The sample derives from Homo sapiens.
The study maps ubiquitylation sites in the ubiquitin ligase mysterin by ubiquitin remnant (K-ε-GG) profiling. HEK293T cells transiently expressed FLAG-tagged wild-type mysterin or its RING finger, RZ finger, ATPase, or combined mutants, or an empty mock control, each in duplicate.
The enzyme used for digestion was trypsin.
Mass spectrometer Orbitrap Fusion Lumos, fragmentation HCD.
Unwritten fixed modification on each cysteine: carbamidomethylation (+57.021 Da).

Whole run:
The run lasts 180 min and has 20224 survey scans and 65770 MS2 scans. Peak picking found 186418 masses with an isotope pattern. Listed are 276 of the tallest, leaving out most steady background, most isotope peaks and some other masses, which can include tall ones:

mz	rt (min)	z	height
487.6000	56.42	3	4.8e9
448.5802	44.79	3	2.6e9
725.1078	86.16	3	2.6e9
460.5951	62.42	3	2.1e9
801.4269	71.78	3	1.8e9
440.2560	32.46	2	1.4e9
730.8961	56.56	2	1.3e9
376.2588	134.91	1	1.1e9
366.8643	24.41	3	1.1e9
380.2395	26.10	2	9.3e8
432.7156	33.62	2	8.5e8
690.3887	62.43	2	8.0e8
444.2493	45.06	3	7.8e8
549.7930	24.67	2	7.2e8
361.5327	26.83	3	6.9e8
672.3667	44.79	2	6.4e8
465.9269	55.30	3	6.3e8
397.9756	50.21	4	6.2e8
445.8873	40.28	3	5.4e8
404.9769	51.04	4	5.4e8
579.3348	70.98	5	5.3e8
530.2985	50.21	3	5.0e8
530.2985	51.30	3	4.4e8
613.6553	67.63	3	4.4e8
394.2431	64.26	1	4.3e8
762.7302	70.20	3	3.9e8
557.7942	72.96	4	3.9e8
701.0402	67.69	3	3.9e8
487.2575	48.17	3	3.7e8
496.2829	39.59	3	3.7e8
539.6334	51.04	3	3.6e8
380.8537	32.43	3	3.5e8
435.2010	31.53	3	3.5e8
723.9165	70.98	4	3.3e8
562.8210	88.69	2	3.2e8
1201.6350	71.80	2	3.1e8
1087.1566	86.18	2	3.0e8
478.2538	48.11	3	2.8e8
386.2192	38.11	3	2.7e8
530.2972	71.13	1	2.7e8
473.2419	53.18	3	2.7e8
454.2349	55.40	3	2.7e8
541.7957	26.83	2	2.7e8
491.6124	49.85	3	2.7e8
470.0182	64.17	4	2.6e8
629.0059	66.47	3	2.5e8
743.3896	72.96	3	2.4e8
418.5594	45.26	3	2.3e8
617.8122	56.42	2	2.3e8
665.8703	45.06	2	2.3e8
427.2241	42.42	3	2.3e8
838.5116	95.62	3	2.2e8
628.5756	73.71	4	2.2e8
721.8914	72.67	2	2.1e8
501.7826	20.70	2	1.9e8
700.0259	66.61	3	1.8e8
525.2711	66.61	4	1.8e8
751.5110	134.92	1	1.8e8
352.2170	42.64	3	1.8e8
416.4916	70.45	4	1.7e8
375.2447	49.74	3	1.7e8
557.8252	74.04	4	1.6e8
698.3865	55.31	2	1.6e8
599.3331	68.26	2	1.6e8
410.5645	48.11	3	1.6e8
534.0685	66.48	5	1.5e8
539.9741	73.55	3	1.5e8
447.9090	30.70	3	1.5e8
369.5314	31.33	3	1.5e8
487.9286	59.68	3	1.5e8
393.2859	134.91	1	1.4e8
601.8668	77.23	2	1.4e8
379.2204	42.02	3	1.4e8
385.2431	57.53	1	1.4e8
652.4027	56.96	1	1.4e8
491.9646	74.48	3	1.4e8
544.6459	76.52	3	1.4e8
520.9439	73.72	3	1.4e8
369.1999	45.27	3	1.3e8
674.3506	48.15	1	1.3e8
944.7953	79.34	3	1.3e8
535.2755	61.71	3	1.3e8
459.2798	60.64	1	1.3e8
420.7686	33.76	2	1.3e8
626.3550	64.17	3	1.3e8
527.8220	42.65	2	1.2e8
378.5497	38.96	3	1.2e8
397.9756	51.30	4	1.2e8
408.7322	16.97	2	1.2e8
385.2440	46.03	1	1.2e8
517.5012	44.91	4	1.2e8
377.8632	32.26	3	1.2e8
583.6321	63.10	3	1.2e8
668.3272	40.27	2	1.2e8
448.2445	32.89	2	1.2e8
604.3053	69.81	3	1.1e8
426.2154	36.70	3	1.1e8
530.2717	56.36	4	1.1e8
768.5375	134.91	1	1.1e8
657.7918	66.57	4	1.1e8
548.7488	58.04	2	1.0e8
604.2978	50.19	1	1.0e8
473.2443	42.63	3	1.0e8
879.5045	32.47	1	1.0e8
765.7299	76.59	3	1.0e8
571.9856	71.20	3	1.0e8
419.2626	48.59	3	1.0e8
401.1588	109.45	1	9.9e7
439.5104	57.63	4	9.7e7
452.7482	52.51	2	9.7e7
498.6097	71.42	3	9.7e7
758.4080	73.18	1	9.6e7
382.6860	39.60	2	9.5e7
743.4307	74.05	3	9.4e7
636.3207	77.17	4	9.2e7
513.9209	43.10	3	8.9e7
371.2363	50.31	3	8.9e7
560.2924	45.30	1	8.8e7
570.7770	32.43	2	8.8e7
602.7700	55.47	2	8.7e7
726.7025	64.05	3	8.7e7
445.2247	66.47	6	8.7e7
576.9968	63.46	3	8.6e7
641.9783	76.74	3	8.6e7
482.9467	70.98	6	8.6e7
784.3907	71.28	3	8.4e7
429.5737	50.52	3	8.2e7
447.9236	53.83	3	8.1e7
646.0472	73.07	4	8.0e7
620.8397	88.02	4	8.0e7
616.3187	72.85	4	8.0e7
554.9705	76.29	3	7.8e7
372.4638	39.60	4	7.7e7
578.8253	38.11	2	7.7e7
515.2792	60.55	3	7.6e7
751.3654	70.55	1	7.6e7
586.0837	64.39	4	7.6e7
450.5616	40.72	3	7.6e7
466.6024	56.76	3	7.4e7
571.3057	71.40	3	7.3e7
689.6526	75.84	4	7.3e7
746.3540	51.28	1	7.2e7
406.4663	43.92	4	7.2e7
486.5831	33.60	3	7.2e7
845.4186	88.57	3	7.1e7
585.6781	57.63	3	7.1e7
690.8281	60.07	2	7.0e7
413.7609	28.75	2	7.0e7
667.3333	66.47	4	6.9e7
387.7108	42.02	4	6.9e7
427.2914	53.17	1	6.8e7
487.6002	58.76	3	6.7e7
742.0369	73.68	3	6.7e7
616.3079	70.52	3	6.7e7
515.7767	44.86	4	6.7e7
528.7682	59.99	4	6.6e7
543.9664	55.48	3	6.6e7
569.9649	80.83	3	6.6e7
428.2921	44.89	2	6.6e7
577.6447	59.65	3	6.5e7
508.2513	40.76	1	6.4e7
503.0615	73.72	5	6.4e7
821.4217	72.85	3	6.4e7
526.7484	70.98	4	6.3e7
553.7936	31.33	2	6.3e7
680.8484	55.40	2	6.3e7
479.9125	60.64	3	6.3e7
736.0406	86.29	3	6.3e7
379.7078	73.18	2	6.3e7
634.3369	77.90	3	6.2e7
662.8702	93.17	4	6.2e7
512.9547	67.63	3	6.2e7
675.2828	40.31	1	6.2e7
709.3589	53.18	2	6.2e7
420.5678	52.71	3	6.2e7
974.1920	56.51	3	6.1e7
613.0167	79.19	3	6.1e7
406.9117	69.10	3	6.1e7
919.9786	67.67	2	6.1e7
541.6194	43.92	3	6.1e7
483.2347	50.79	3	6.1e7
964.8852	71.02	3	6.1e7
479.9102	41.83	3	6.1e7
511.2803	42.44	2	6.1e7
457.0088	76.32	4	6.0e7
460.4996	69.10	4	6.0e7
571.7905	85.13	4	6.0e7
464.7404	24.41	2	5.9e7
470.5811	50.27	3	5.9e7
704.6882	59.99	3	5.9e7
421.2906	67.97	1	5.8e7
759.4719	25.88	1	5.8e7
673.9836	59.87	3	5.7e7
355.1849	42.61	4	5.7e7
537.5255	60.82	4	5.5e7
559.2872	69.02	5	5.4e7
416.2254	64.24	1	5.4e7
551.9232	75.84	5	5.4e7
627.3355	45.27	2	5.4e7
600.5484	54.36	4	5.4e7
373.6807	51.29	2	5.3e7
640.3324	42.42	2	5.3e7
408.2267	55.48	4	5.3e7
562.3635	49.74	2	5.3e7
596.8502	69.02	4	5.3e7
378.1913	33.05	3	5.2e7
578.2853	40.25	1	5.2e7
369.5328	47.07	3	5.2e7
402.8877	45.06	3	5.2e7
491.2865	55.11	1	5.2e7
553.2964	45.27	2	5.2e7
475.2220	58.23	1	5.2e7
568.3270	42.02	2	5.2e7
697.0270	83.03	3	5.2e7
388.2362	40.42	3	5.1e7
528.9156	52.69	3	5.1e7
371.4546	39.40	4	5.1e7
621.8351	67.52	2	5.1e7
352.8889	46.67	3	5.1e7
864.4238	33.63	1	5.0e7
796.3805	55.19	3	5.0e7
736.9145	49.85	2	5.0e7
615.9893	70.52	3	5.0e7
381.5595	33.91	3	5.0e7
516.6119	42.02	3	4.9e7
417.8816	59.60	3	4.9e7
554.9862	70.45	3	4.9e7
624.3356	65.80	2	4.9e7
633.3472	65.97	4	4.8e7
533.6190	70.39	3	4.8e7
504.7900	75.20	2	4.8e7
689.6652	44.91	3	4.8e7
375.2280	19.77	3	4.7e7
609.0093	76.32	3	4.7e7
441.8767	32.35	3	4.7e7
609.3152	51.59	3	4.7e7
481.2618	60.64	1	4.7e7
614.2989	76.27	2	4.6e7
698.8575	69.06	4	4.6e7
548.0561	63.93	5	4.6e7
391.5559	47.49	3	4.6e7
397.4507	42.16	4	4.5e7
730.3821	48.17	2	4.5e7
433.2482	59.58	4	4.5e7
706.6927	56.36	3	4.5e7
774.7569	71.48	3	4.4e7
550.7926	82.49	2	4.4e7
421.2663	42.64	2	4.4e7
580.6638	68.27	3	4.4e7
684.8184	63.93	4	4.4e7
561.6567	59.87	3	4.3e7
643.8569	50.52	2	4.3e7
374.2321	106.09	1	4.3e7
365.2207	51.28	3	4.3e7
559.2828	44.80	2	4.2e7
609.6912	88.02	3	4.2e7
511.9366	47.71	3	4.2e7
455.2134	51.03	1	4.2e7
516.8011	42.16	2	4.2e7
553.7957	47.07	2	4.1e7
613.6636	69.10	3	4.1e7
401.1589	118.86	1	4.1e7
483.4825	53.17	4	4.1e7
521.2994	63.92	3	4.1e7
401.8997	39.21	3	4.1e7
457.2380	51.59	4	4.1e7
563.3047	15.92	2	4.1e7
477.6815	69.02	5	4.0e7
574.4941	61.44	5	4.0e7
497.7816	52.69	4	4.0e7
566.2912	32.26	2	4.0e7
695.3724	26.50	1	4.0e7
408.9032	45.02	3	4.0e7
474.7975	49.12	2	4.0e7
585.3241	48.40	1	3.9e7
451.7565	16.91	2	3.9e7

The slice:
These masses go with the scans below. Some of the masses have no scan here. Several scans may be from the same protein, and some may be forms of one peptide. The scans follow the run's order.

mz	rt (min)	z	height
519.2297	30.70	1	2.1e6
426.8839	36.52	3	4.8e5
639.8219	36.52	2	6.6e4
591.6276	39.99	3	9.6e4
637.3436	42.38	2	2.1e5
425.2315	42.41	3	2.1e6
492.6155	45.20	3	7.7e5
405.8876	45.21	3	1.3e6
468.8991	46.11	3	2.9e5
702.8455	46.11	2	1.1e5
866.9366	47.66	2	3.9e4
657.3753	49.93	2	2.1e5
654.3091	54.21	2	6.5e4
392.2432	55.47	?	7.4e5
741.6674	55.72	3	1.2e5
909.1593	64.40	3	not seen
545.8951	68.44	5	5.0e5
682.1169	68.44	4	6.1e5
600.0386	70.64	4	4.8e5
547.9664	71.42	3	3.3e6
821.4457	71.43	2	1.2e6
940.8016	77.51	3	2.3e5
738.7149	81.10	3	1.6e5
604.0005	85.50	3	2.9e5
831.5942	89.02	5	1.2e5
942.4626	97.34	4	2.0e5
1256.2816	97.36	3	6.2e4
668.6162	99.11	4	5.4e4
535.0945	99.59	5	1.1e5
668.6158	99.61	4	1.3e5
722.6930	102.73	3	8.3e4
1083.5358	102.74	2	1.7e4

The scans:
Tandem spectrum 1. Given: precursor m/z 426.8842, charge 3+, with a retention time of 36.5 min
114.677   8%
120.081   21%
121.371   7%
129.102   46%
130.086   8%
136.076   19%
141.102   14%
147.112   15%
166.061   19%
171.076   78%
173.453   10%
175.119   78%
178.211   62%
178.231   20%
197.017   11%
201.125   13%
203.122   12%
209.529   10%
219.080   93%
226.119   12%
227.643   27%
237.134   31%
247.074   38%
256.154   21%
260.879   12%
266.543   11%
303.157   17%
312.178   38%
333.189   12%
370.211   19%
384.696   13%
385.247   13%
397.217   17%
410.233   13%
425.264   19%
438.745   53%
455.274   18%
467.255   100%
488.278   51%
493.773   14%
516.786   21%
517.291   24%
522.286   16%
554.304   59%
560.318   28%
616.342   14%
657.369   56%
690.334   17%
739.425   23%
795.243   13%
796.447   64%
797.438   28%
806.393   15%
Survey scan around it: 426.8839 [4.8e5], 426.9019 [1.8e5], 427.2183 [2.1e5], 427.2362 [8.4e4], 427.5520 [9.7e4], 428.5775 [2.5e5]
Candidate: DMVHK[GG]ELHR [secure]
Source protein: Protein YIF1A (YIF1A, O95070)
Ions assigned: 175.119 y1, 312.178 y2, 425.264 y3, 554.304 y4, 796.447 y5, 467.255 y6^2, 516.786 y7^2, 247.074 b2, 219.080 a2, 517.291 y7^2+i

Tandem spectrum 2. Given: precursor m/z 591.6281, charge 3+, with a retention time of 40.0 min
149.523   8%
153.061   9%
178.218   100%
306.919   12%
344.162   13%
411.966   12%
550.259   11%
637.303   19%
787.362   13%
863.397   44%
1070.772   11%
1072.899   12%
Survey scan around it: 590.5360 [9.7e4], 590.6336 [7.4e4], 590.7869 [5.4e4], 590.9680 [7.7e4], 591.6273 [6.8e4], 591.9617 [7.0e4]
Candidate: LSGK[GG]PQNAPEGYQNR [uncertain]
Source protein: Cell division cycle protein 20 homolog (CDC20, Q12834), if the peptide is right
Ions assigned: 637.303 y5, 863.397 y7

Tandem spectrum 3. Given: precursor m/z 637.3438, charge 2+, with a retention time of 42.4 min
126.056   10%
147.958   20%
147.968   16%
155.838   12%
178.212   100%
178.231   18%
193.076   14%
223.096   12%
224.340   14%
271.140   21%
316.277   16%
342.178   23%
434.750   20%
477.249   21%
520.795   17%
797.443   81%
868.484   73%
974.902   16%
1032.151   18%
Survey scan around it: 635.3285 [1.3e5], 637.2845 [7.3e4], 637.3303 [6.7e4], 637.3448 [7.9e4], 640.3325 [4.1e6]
Candidate: YK[GG]APFHQLR [probable]
Source protein: SWI/SNF-related matrix-associated actin-dependent regulator of chromatin subfamily A member 5 (SMARCA5, O60264) (or a close relative)
Ions assigned: 797.443 y6, 868.484 y7, 434.750 y7^2, 477.249 b3, 342.178 y5-NH3^2

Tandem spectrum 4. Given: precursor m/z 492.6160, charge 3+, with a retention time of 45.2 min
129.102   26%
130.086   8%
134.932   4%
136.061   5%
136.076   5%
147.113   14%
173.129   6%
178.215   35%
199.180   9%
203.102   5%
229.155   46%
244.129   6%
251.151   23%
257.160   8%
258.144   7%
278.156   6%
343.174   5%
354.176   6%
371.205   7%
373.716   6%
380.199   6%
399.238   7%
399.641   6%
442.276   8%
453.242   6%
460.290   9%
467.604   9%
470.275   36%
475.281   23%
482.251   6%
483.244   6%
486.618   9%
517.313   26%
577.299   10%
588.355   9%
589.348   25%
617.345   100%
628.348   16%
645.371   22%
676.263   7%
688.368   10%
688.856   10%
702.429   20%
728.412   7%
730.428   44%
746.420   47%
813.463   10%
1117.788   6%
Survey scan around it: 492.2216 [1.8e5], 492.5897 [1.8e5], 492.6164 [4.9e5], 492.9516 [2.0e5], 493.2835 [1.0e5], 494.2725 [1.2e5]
Candidate: RLEAFLTQK[GG]QK [secure]
Source protein: Dual specificity mitogen-activated protein kinase kinase 1 (MAP2K1, Q02750)
Ions assigned: 147.113 y1, 517.313 y3, 645.371 y4, 746.420 y5, 373.716 y5^2, 399.238 b3, 470.275 b4, 617.345 b5, 730.428 b6, 129.102 y1-H2O, 130.086 y1-NH3, 257.160 y2-H2O, 258.144 y2-NH3, 628.348 y4-NH3, 728.412 y5-H2O, 813.463 b7-H2O, 589.348 a5, 486.618 parent-H2O^3, 371.205 int QK[GG]

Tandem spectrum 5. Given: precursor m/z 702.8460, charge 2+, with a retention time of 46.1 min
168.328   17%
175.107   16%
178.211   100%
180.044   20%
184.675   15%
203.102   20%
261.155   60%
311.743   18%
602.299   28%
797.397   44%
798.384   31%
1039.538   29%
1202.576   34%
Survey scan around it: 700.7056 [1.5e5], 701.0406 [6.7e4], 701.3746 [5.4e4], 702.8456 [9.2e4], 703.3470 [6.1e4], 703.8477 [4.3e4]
Candidate: TTYK[GG]YEMINK [probable]
Source protein: Eukaryotic translation initiation factor 3 subunit L (EIF3L, Q9Y262)
Ions assigned: 261.155 y2, 797.397 y6, 1039.538 y7, 1202.576 y8, 203.102 b2, 175.107 a2

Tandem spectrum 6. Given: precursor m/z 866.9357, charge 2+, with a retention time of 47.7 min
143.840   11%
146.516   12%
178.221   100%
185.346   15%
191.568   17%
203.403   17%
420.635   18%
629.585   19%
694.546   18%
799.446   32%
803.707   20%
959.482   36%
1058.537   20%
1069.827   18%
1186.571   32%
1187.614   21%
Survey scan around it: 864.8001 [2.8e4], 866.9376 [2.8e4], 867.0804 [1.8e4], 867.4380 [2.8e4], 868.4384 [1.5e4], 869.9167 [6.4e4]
Candidate: SVSSSVQVCPEVGK[GG]R [uncertain]
Source protein: Putative RNA polymerase II subunit B1 CTD phosphatase RPAP2 (RPAP2, Q8IXW5), if the peptide is right
Ions assigned: 799.446 y6, 959.482 y7, 1058.537 y8

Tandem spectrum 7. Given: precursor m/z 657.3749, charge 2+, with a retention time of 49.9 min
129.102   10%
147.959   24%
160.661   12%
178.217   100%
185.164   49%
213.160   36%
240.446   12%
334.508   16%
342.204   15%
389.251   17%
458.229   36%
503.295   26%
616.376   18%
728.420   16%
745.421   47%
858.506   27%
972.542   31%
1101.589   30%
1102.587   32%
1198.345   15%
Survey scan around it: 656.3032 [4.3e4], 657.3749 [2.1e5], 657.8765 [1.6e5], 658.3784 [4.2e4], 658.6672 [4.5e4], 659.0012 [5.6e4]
Candidate: VLENIELNK[GG]K [secure]
Source protein: Eukaryotic translation initiation factor 3 subunit L (EIF3L, Q9Y262)
Ions assigned: 389.251 y2, 503.295 y3, 616.376 y4, 745.421 y5, 858.506 y6, 972.542 y7, 1101.589 y8, 213.160 b2, 342.204 b3, 129.102 y1-H2O, 185.164 a2, 1102.587 y8+i

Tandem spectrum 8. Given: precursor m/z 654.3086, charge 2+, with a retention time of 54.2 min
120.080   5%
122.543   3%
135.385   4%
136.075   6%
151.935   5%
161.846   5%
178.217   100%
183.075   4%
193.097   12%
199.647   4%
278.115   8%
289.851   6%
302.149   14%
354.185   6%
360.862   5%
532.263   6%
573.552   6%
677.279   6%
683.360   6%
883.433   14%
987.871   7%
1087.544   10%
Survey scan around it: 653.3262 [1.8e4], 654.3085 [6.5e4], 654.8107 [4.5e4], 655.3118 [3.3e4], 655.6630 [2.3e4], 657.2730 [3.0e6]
Candidate: GYGFAEYMK[GG]K [favoured] or GYGFAEYMKK[GG] [outside chance]
The doubt is over which residue is modified.
Source protein: Ribonucleoprotein PTB-binding 1 (RAVER1, Q8IY67)
Ions assigned for the first candidate: 683.360 y4, 883.433 y6, 1087.544 y8, 278.115 b3, 193.097 a2, 120.080 immonium F, 136.075 immonium Y

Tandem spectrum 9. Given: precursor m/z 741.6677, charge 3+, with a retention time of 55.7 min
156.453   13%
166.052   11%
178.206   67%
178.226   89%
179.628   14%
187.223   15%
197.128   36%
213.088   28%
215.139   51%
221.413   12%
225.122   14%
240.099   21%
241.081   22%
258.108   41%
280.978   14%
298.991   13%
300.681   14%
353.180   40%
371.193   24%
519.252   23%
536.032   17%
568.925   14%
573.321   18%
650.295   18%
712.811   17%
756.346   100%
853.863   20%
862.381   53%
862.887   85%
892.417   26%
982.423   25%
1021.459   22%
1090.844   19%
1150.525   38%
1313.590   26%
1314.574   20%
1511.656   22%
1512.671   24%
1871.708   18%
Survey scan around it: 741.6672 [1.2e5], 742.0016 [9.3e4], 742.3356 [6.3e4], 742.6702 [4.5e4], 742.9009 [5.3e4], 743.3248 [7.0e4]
Candidate: EIQEPDPTYEEK[GG]MQTDR [probable]
Source protein: SWI/SNF-related matrix-associated actin-dependent regulator of chromatin subfamily A member 5 (SMARCA5, O60264)
Ions assigned: 519.252 y4, 650.295 y5, 892.417 y6, 1021.459 y7, 1150.525 y8, 1313.590 y9, 1511.656 y11, 756.346 y11^2, 862.381 y13^2, 371.193 b3, 853.863 y13-NH3^2, 982.423 y15-NH3^2, 225.122 b2-H2O, 353.180 b3-H2O, 215.139 a2, 213.088 int PD, 240.099 int QE-H2O, 258.108 int QE, 862.887 y13^2+i, 1512.671 y11+i

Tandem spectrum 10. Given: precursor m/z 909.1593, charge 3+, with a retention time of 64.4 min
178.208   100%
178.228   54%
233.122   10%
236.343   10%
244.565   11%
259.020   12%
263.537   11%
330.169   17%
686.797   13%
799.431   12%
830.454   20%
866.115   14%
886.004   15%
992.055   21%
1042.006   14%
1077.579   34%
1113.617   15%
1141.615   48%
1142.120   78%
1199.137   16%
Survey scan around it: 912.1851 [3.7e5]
Candidate: ISELGAGNGGVVFK[GG]VSHKPSGLVMAR isolated at M+1 [outside chance] or ISELGAGNGGVVFKVSHK[GG]PSGLVMAR isolated at M+1 [outside chance]
The doubt is over which residue is modified.
Source protein: Dual specificity mitogen-activated protein kinase kinase 1 (MAP2K1, Q02750), if the peptide is right
Ions assigned for the first candidate: 830.454 y8, 992.055 y18^2, 1077.579 y20^2, 1141.615 y22^2, 330.169 b3, 1142.120 y22^2+i

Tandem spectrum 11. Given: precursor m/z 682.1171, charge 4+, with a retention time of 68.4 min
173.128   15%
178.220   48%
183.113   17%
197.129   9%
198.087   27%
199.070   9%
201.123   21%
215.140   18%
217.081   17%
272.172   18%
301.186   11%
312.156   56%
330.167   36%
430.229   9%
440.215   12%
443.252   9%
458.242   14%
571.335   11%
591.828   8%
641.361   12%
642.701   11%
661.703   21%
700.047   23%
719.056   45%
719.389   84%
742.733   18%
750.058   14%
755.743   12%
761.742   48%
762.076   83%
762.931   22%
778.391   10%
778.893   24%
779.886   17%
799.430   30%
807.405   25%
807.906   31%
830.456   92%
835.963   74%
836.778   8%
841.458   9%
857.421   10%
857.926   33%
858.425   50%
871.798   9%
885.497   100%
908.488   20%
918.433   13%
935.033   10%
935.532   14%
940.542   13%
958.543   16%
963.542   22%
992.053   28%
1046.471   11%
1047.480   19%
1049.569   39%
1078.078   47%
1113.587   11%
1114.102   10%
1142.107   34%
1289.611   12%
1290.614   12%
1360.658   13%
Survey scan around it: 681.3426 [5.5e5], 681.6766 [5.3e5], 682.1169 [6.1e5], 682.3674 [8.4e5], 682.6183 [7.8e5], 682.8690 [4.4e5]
Candidate: ISELGAGN[Deamidated]GGVVFK[GG]VSHKPSGLVMAR [probable]
Source protein: Dual specificity mitogen-activated protein kinase kinase 1 (MAP2K1, Q02750)
Ions assigned: 830.456 y8, 958.543 y9, 591.828 y11^2, 641.361 y12^2, 835.963 y14^2, 885.497 y15^2, 935.033 y16^2, 963.542 y17^2, 642.701 y17^3, 992.053 y18^2, 661.703 y18^3, 1049.569 y19^2, 700.047 y19^3, 1078.078 y20^2, 719.056 y20^3, 1113.587 y21^2, 742.733 y21^3, 1142.107 y22^2, 761.742 y22^3, 799.430 y23^3, 201.123 b2, 330.167 b3, 443.252 b4, 940.542 y9-H2O, 183.113 b2-H2O, 312.156 b3-H2O, 807.405 b16-NH3^2, 173.128 a2, 199.070 int SE-H2O, 217.081 int SE, 719.389 y20^3+i, 762.076 y22^3+i, 807.906 b16-NH3^2+i, 935.532 y16^2+i

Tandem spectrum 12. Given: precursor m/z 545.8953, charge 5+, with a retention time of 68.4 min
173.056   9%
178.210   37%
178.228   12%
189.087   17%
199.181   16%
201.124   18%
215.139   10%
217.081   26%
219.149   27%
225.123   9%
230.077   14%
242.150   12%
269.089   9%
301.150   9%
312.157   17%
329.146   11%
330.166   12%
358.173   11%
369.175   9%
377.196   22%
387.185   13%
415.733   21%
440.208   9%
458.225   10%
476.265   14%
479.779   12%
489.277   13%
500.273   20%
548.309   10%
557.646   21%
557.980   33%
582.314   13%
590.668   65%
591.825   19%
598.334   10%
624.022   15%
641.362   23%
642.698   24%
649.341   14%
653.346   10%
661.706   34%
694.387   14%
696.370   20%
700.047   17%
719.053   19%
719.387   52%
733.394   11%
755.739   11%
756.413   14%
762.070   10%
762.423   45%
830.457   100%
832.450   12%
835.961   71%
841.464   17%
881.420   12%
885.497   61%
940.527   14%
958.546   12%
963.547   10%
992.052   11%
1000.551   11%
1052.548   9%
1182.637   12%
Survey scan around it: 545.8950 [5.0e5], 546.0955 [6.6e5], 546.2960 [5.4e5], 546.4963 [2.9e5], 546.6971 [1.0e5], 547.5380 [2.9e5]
Same neutral mass as scan 11, in a different charge state and at about the same time. Shared peaks include that scan's y14^2, y15^2, y17^2, y17^3, y18^2, y18^3, y19^3 and y20^3.
Candidate: ISELGAGN[Deamidated]GGVVFK[GG]VSHKPSGLVMAR [probable]
Source protein: Dual specificity mitogen-activated protein kinase kinase 1 (MAP2K1, Q02750)
Ions assigned: 377.196 y3, 476.265 y4, 830.457 y8, 415.733 y8^2, 958.546 y9, 479.779 y9^2, 548.309 y10^2, 1182.637 y11, 591.825 y11^2, 641.362 y12^2, 762.423 y13^2, 835.961 y14^2, 557.646 y14^3, 885.497 y15^2, 590.668 y15^3, 963.547 y17^2, 642.698 y17^3, 992.052 y18^2, 661.706 y18^3, 700.047 y19^3, 719.053 y20^3, 201.124 b2, 330.166 b3, 500.273 b5, 312.157 b3-H2O, 173.056 int GN[Deamidated], 189.087 int SE-CO, 217.081 int SE, 230.077 int GN[Deamidated]G, 242.150 int LGA, 329.146 int N[Deamidated]GGV, 387.185 int SELG, 557.980 y14^3+i

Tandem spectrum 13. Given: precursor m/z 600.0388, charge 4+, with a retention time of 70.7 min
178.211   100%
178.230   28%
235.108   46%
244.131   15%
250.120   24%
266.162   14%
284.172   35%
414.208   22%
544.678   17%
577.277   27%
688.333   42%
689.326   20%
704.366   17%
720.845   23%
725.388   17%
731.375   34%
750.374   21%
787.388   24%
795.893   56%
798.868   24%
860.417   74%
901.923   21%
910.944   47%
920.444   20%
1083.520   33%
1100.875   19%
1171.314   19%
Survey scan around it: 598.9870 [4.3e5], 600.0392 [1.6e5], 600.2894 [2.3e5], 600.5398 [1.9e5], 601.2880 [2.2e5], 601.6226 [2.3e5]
Candidate: GK[GG]NYTEEEDRFLICMLHK [probable]
Source protein: SWI/SNF-related matrix-associated actin-dependent regulator of chromatin subfamily A member 5 (SMARCA5, O60264) (or a close relative)
Ions assigned: 284.172 y2, 688.333 y5, 731.375 y11^2, 795.893 y12^2, 860.417 y13^2, 910.944 y14^2, 414.208 b3, 577.277 b4, 798.868 b12^2, 266.162 y2-H2O, 787.388 y12-NH3^2, 901.923 y14-H2O^2

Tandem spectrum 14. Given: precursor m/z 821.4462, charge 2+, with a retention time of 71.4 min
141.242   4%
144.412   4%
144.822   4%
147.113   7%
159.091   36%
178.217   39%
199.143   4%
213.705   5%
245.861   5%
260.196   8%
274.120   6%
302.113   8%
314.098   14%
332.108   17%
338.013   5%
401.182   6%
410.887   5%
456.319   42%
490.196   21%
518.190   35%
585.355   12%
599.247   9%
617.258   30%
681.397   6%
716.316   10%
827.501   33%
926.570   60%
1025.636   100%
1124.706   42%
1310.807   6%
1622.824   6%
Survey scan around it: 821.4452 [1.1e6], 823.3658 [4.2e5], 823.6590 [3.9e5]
Candidate: DTDWVVVK[GG]EPVIK [secure]
Source protein: Phosphatidylinositol 4-kinase type 2-alpha (PI4K2A, Q9BTU6)
Ions assigned: 147.113 y1, 260.196 y2, 456.319 y4, 827.501 y6, 926.570 y7, 1025.636 y8, 1124.706 y9, 332.108 b3, 518.190 b4, 617.258 b5, 314.098 b3-H2O, 599.247 b5-H2O, 490.196 a4, 199.143 int VV, 274.120 int DW-CO, 302.113 int DW, 401.182 int DWV, 159.091 immonium W

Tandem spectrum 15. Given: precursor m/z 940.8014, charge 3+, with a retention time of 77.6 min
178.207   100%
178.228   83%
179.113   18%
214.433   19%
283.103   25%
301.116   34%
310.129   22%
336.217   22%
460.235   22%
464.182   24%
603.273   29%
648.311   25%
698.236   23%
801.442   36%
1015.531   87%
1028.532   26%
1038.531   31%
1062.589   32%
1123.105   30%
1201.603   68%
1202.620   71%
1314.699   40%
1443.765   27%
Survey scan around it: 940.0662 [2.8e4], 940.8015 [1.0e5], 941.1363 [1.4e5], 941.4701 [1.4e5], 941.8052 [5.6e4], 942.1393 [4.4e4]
Candidate: EGNYLAVGTSSAEVQLWDVQQQK[GG]R [probable]
Source protein: Cell division cycle protein 20 homolog (CDC20, Q12834)
Ions assigned: 801.442 y5, 1015.531 y7, 1201.603 y8, 1314.699 y9, 301.116 b3, 464.182 b4, 648.311 b6, 1028.532 y17-H2O^2, 283.103 b3-H2O

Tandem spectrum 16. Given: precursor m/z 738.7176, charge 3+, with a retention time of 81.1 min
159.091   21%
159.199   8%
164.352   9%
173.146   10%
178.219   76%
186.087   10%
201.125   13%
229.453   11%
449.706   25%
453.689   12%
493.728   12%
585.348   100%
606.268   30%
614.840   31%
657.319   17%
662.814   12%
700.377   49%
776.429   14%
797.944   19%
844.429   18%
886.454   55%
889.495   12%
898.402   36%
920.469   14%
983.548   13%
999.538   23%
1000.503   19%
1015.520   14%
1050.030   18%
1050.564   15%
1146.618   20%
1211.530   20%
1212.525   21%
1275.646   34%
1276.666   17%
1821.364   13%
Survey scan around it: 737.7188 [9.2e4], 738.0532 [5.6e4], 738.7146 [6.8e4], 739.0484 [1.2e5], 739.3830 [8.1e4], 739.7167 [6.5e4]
Candidate: ANPTQLNTVEFLWDPAK[GG]R [probable]
Source protein: Alpha-globin transcription factor CP2 (TFCP2, Q12800)
Ions assigned: 585.348 y4, 700.377 y5, 886.454 y6, 999.538 y7, 1146.618 y8, 1275.646 y9, 186.087 b2, 159.091 immonium W

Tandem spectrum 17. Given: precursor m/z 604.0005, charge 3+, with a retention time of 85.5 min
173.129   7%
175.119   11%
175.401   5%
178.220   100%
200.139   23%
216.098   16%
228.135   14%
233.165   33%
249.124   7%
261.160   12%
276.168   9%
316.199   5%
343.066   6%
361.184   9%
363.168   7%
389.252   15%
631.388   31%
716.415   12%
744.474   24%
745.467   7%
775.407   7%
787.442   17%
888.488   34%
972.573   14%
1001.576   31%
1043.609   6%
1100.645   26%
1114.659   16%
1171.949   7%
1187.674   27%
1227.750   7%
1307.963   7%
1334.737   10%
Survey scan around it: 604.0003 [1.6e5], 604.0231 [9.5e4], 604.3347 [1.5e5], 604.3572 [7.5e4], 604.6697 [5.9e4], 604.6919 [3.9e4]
Candidate: LFTNFSGADLLK[GG]LTR [secure]
Source protein: Alpha-globin transcription factor CP2 (TFCP2, Q12800)
Ions assigned: 175.119 y1, 276.168 y2, 389.252 y3, 631.388 y4, 316.199 y4^2, 744.474 y5, 972.573 y7, 1043.609 y8, 1100.645 y9, 1187.674 y10, 1334.737 y11, 775.407 y13^2, 261.160 b2, 233.165 a2, 216.098 int TN, 249.124 int FT, 363.168 int FTN

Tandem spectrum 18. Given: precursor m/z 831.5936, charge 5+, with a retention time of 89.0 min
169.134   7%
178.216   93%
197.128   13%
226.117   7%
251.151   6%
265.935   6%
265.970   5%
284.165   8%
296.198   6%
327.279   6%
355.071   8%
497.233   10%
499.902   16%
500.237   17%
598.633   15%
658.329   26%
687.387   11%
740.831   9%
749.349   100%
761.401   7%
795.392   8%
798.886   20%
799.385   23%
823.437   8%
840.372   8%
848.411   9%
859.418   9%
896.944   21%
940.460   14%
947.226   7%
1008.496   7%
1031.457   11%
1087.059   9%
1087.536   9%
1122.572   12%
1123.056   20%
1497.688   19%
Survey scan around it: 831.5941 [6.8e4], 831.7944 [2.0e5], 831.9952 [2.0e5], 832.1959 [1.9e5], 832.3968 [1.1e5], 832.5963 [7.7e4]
Candidate: GDPQVYEELFSYSCPK[GG]FLSPVVPNYDNVHPNYHK [probable]
Source protein: Eukaryotic translation initiation factor 3 subunit L (EIF3L, Q9Y262)
Ions assigned: 658.329 y5, 795.392 y6, 1008.496 y8, 1497.688 y12, 749.349 y12^2, 499.902 y12^3, 798.886 y13^2, 848.411 y14^2, 896.944 y15^2, 940.460 y16^2, 497.233 b5, 1031.457 b9, 740.831 y12-NH3^2, 169.134 int PV-CO, 197.128 int PV, 226.117 int PQ, 296.198 int PVV, 687.387 int PK[GG]FLS, 500.237 y12^3+i, 799.385 y13^2+i

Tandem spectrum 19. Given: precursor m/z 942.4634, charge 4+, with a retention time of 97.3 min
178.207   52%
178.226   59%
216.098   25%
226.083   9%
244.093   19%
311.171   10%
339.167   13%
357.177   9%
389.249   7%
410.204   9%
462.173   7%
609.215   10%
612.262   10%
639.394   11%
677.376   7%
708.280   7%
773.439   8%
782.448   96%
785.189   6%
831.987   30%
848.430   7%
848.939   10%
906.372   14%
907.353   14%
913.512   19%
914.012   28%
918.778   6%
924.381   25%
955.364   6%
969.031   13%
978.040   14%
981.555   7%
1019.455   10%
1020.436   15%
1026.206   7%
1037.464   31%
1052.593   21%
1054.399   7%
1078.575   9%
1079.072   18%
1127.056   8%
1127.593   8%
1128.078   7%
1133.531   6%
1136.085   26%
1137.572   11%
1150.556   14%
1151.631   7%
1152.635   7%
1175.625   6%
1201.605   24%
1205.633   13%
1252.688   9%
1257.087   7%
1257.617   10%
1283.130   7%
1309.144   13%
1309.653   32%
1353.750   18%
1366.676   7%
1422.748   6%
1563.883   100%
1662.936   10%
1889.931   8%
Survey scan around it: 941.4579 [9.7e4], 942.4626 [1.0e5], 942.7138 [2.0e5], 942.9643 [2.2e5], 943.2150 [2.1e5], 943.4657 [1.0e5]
Candidate: ENLASDMYLISQMDSDQYVPITTVANLDHIK[GG]K [probable]
Source protein: La-related protein 4B (LARP4B, Q92615)
Ions assigned: 389.249 y2, 639.394 y4, 981.555 y7, 1052.593 y8, 1252.688 y10, 1353.750 y11, 677.376 y11^2, 1563.883 y13, 782.448 y13^2, 1662.936 y14, 831.987 y14^2, 913.512 y15^2, 1078.575 y18^2, 1136.085 y19^2, 1201.605 y20^2, 1309.144 y22^2, 1137.572 y29^3, 244.093 b2, 357.177 b3, 924.381 b8, 1037.464 b9, 1150.556 b10, 773.439 y13-H2O^2, 969.031 y16-NH3^2, 1127.593 y19-NH3^2, 226.083 b2-H2O, 339.167 b3-H2O, 410.204 b4-H2O, 612.262 b6-H2O, 906.372 b8-H2O, 907.353 b8-NH3, 1019.455 b9-H2O, 1020.436 b9-NH3, 1133.531 b10-NH3, 216.098 a2, 914.012 y15^2+i, 1079.072 y18^2+i, 1309.653 y22^2+i

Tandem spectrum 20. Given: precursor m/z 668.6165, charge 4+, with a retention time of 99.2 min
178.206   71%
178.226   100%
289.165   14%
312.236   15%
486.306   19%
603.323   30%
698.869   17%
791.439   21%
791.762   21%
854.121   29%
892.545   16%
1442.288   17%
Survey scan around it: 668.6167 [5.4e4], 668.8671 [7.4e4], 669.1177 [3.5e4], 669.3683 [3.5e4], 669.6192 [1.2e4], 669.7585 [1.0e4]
Candidate: IWNVHSVLNVLHSLVDK[GG]SNINR [uncertain]
Source protein: Eukaryotic translation initiation factor 3 subunit L (EIF3L, Q9Y262), if the peptide is right
Ions assigned: 289.165 y2, 603.323 y5, 698.869 y11^2, 791.439 y20^3

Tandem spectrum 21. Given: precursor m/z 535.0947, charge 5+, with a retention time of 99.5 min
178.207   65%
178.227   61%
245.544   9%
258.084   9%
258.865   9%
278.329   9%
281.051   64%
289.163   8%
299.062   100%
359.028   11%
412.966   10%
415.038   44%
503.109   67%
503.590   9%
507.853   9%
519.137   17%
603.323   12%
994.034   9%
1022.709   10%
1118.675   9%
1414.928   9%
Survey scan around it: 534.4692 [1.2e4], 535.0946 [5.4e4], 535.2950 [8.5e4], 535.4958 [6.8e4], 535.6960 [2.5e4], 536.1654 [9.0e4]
Candidate: IWNVHSVLNVLHSLVDK[GG]SNINR [uncertain]
Source protein: Eukaryotic translation initiation factor 3 subunit L (EIF3L, Q9Y262), if the peptide is right
Ions assigned: 289.163 y2, 603.323 y5

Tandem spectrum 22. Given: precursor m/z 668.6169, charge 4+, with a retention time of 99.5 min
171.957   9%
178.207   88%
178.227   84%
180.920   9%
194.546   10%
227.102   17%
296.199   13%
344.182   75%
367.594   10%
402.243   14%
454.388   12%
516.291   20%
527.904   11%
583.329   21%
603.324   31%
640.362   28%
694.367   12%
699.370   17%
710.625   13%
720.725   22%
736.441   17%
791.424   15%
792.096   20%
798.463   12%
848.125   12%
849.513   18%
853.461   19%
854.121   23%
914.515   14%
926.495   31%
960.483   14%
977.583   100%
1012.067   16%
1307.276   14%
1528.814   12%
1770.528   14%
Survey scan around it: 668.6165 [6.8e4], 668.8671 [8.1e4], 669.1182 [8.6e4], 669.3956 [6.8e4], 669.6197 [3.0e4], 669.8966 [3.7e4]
Candidate: IWNVHSVLNVLHSLVDK[GG]SNINR [probable]
Source protein: Eukaryotic translation initiation factor 3 subunit L (EIF3L, Q9Y262)
Ions assigned: 402.243 y3, 516.291 y4, 603.324 y5, 960.483 y7, 791.424 y20^3, 853.461 y21^3

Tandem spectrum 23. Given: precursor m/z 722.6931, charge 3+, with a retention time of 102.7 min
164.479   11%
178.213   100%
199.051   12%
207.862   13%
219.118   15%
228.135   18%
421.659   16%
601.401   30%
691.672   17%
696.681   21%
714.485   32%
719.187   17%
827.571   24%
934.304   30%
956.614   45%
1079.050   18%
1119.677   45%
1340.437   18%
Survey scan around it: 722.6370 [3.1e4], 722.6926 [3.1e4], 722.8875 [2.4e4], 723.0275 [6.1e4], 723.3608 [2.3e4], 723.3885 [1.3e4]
Candidate: CEGDEVEDLYELLK[GG]LVK [probable] or CEGDEVEDLYELLKLVK[GG] [outside chance]
The doubt is over which residue is modified.
Source protein: Diphthine--ammonia ligase (DPH6, Q7L8W6)
Ions assigned for the first candidate: 601.401 y4, 714.485 y5, 827.571 y6, 956.614 y7, 1119.677 y8, 934.304 b8

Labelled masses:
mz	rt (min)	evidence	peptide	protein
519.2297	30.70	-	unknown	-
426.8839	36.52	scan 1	DMVHK[GG]ELHR	YIF1A
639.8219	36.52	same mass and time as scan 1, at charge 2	DMVHK[GG]ELHR	YIF1A
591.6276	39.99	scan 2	LSGK[GG]PQNAPEGYQNR (uncertain)	CDC20, if the peptide is right
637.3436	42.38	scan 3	YK[GG]APFHQLR	SMARCA5 (or a close relative)
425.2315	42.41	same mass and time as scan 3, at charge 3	YK[GG]APFHQLR	SMARCA5 (or a close relative)
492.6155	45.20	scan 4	RLEAFLTQK[GG]QK	MAP2K1
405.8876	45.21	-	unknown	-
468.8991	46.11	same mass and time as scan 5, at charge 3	TTYK[GG]YEMINK	EIF3L
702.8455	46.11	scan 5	TTYK[GG]YEMINK	EIF3L
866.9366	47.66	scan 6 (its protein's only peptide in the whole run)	SVSSSVQVCPEVGK[GG]R (uncertain)	RPAP2, if the peptide is right (rests on one peptide)
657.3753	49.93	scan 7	VLENIELNK[GG]K	EIF3L
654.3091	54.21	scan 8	GYGFAEYMK[GG]K (site uncertain)	RAVER1
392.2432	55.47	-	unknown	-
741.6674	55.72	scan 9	EIQEPDPTYEEK[GG]MQTDR	SMARCA5
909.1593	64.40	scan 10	ISELGAGNGGVVFK[GG]VSHKPSGLVMAR isolated at M+1 (only a guess)	MAP2K1, if the peptide is right
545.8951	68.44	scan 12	ISELGAGN[Deamidated]GGVVFK[GG]VSHKPSGLVMAR	MAP2K1
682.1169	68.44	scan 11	ISELGAGN[Deamidated]GGVVFK[GG]VSHKPSGLVMAR	MAP2K1
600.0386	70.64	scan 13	GK[GG]NYTEEEDRFLICMLHK	SMARCA5 (or a close relative)
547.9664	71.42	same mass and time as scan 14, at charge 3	DTDWVVVK[GG]EPVIK	PI4K2A
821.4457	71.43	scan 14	DTDWVVVK[GG]EPVIK	PI4K2A
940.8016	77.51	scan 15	EGNYLAVGTSSAEVQLWDVQQQK[GG]R	CDC20
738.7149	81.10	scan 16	ANPTQLNTVEFLWDPAK[GG]R	TFCP2
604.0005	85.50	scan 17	LFTNFSGADLLK[GG]LTR	TFCP2
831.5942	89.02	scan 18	GDPQVYEELFSYSCPK[GG]FLSPVVPNYDNVHPNYHK	EIF3L
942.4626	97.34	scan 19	ENLASDMYLISQMDSDQYVPITTVANLDHIK[GG]K	LARP4B
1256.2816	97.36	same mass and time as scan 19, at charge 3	ENLASDMYLISQMDSDQYVPITTVANLDHIK[GG]K	LARP4B
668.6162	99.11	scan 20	IWNVHSVLNVLHSLVDK[GG]SNINR (uncertain)	EIF3L, if the peptide is right
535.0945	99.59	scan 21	IWNVHSVLNVLHSLVDK[GG]SNINR (uncertain)	EIF3L, if the peptide is right
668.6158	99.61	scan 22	IWNVHSVLNVLHSLVDK[GG]SNINR	EIF3L
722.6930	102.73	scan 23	CEGDEVEDLYELLK[GG]LVK (site uncertain)	DPH6
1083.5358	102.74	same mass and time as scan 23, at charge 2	CEGDEVEDLYELLK[GG]LVK (site uncertain)	DPH6

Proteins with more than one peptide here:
- Scans 3, 9 and 13: 3 peptides of SWI/SNF-related matrix-associated actin-dependent regulator of chromatin subfamily A member 5 (SMARCA5, O60264). These scans cover residues 72-88, 928-936 and 944-961 of its 1052 residues. 2 of the peptides could also come from a close relative.
- Scans 4, 11 and 12: 2 peptides of Dual specificity mitogen-activated protein kinase kinase 1 (MAP2K1, Q02750). These scans cover residues 49-59 and 71-96 of its 393 residues. Scan 10 may belong here too.
- Scans 5, 7, 18 and 22: 4 peptides of Eukaryotic translation initiation factor 3 subunit L (EIF3L, Q9Y262). These scans cover residues 221-242, 293-302, 353-362 and 404-437 of its 564 residues. Scans 20 and 21 may belong here too.
- Scans 16 and 17: 2 peptides of Alpha-globin transcription factor CP2 (TFCP2, Q12800). These scans cover residues 165-182 and 348-362 of its 502 residues.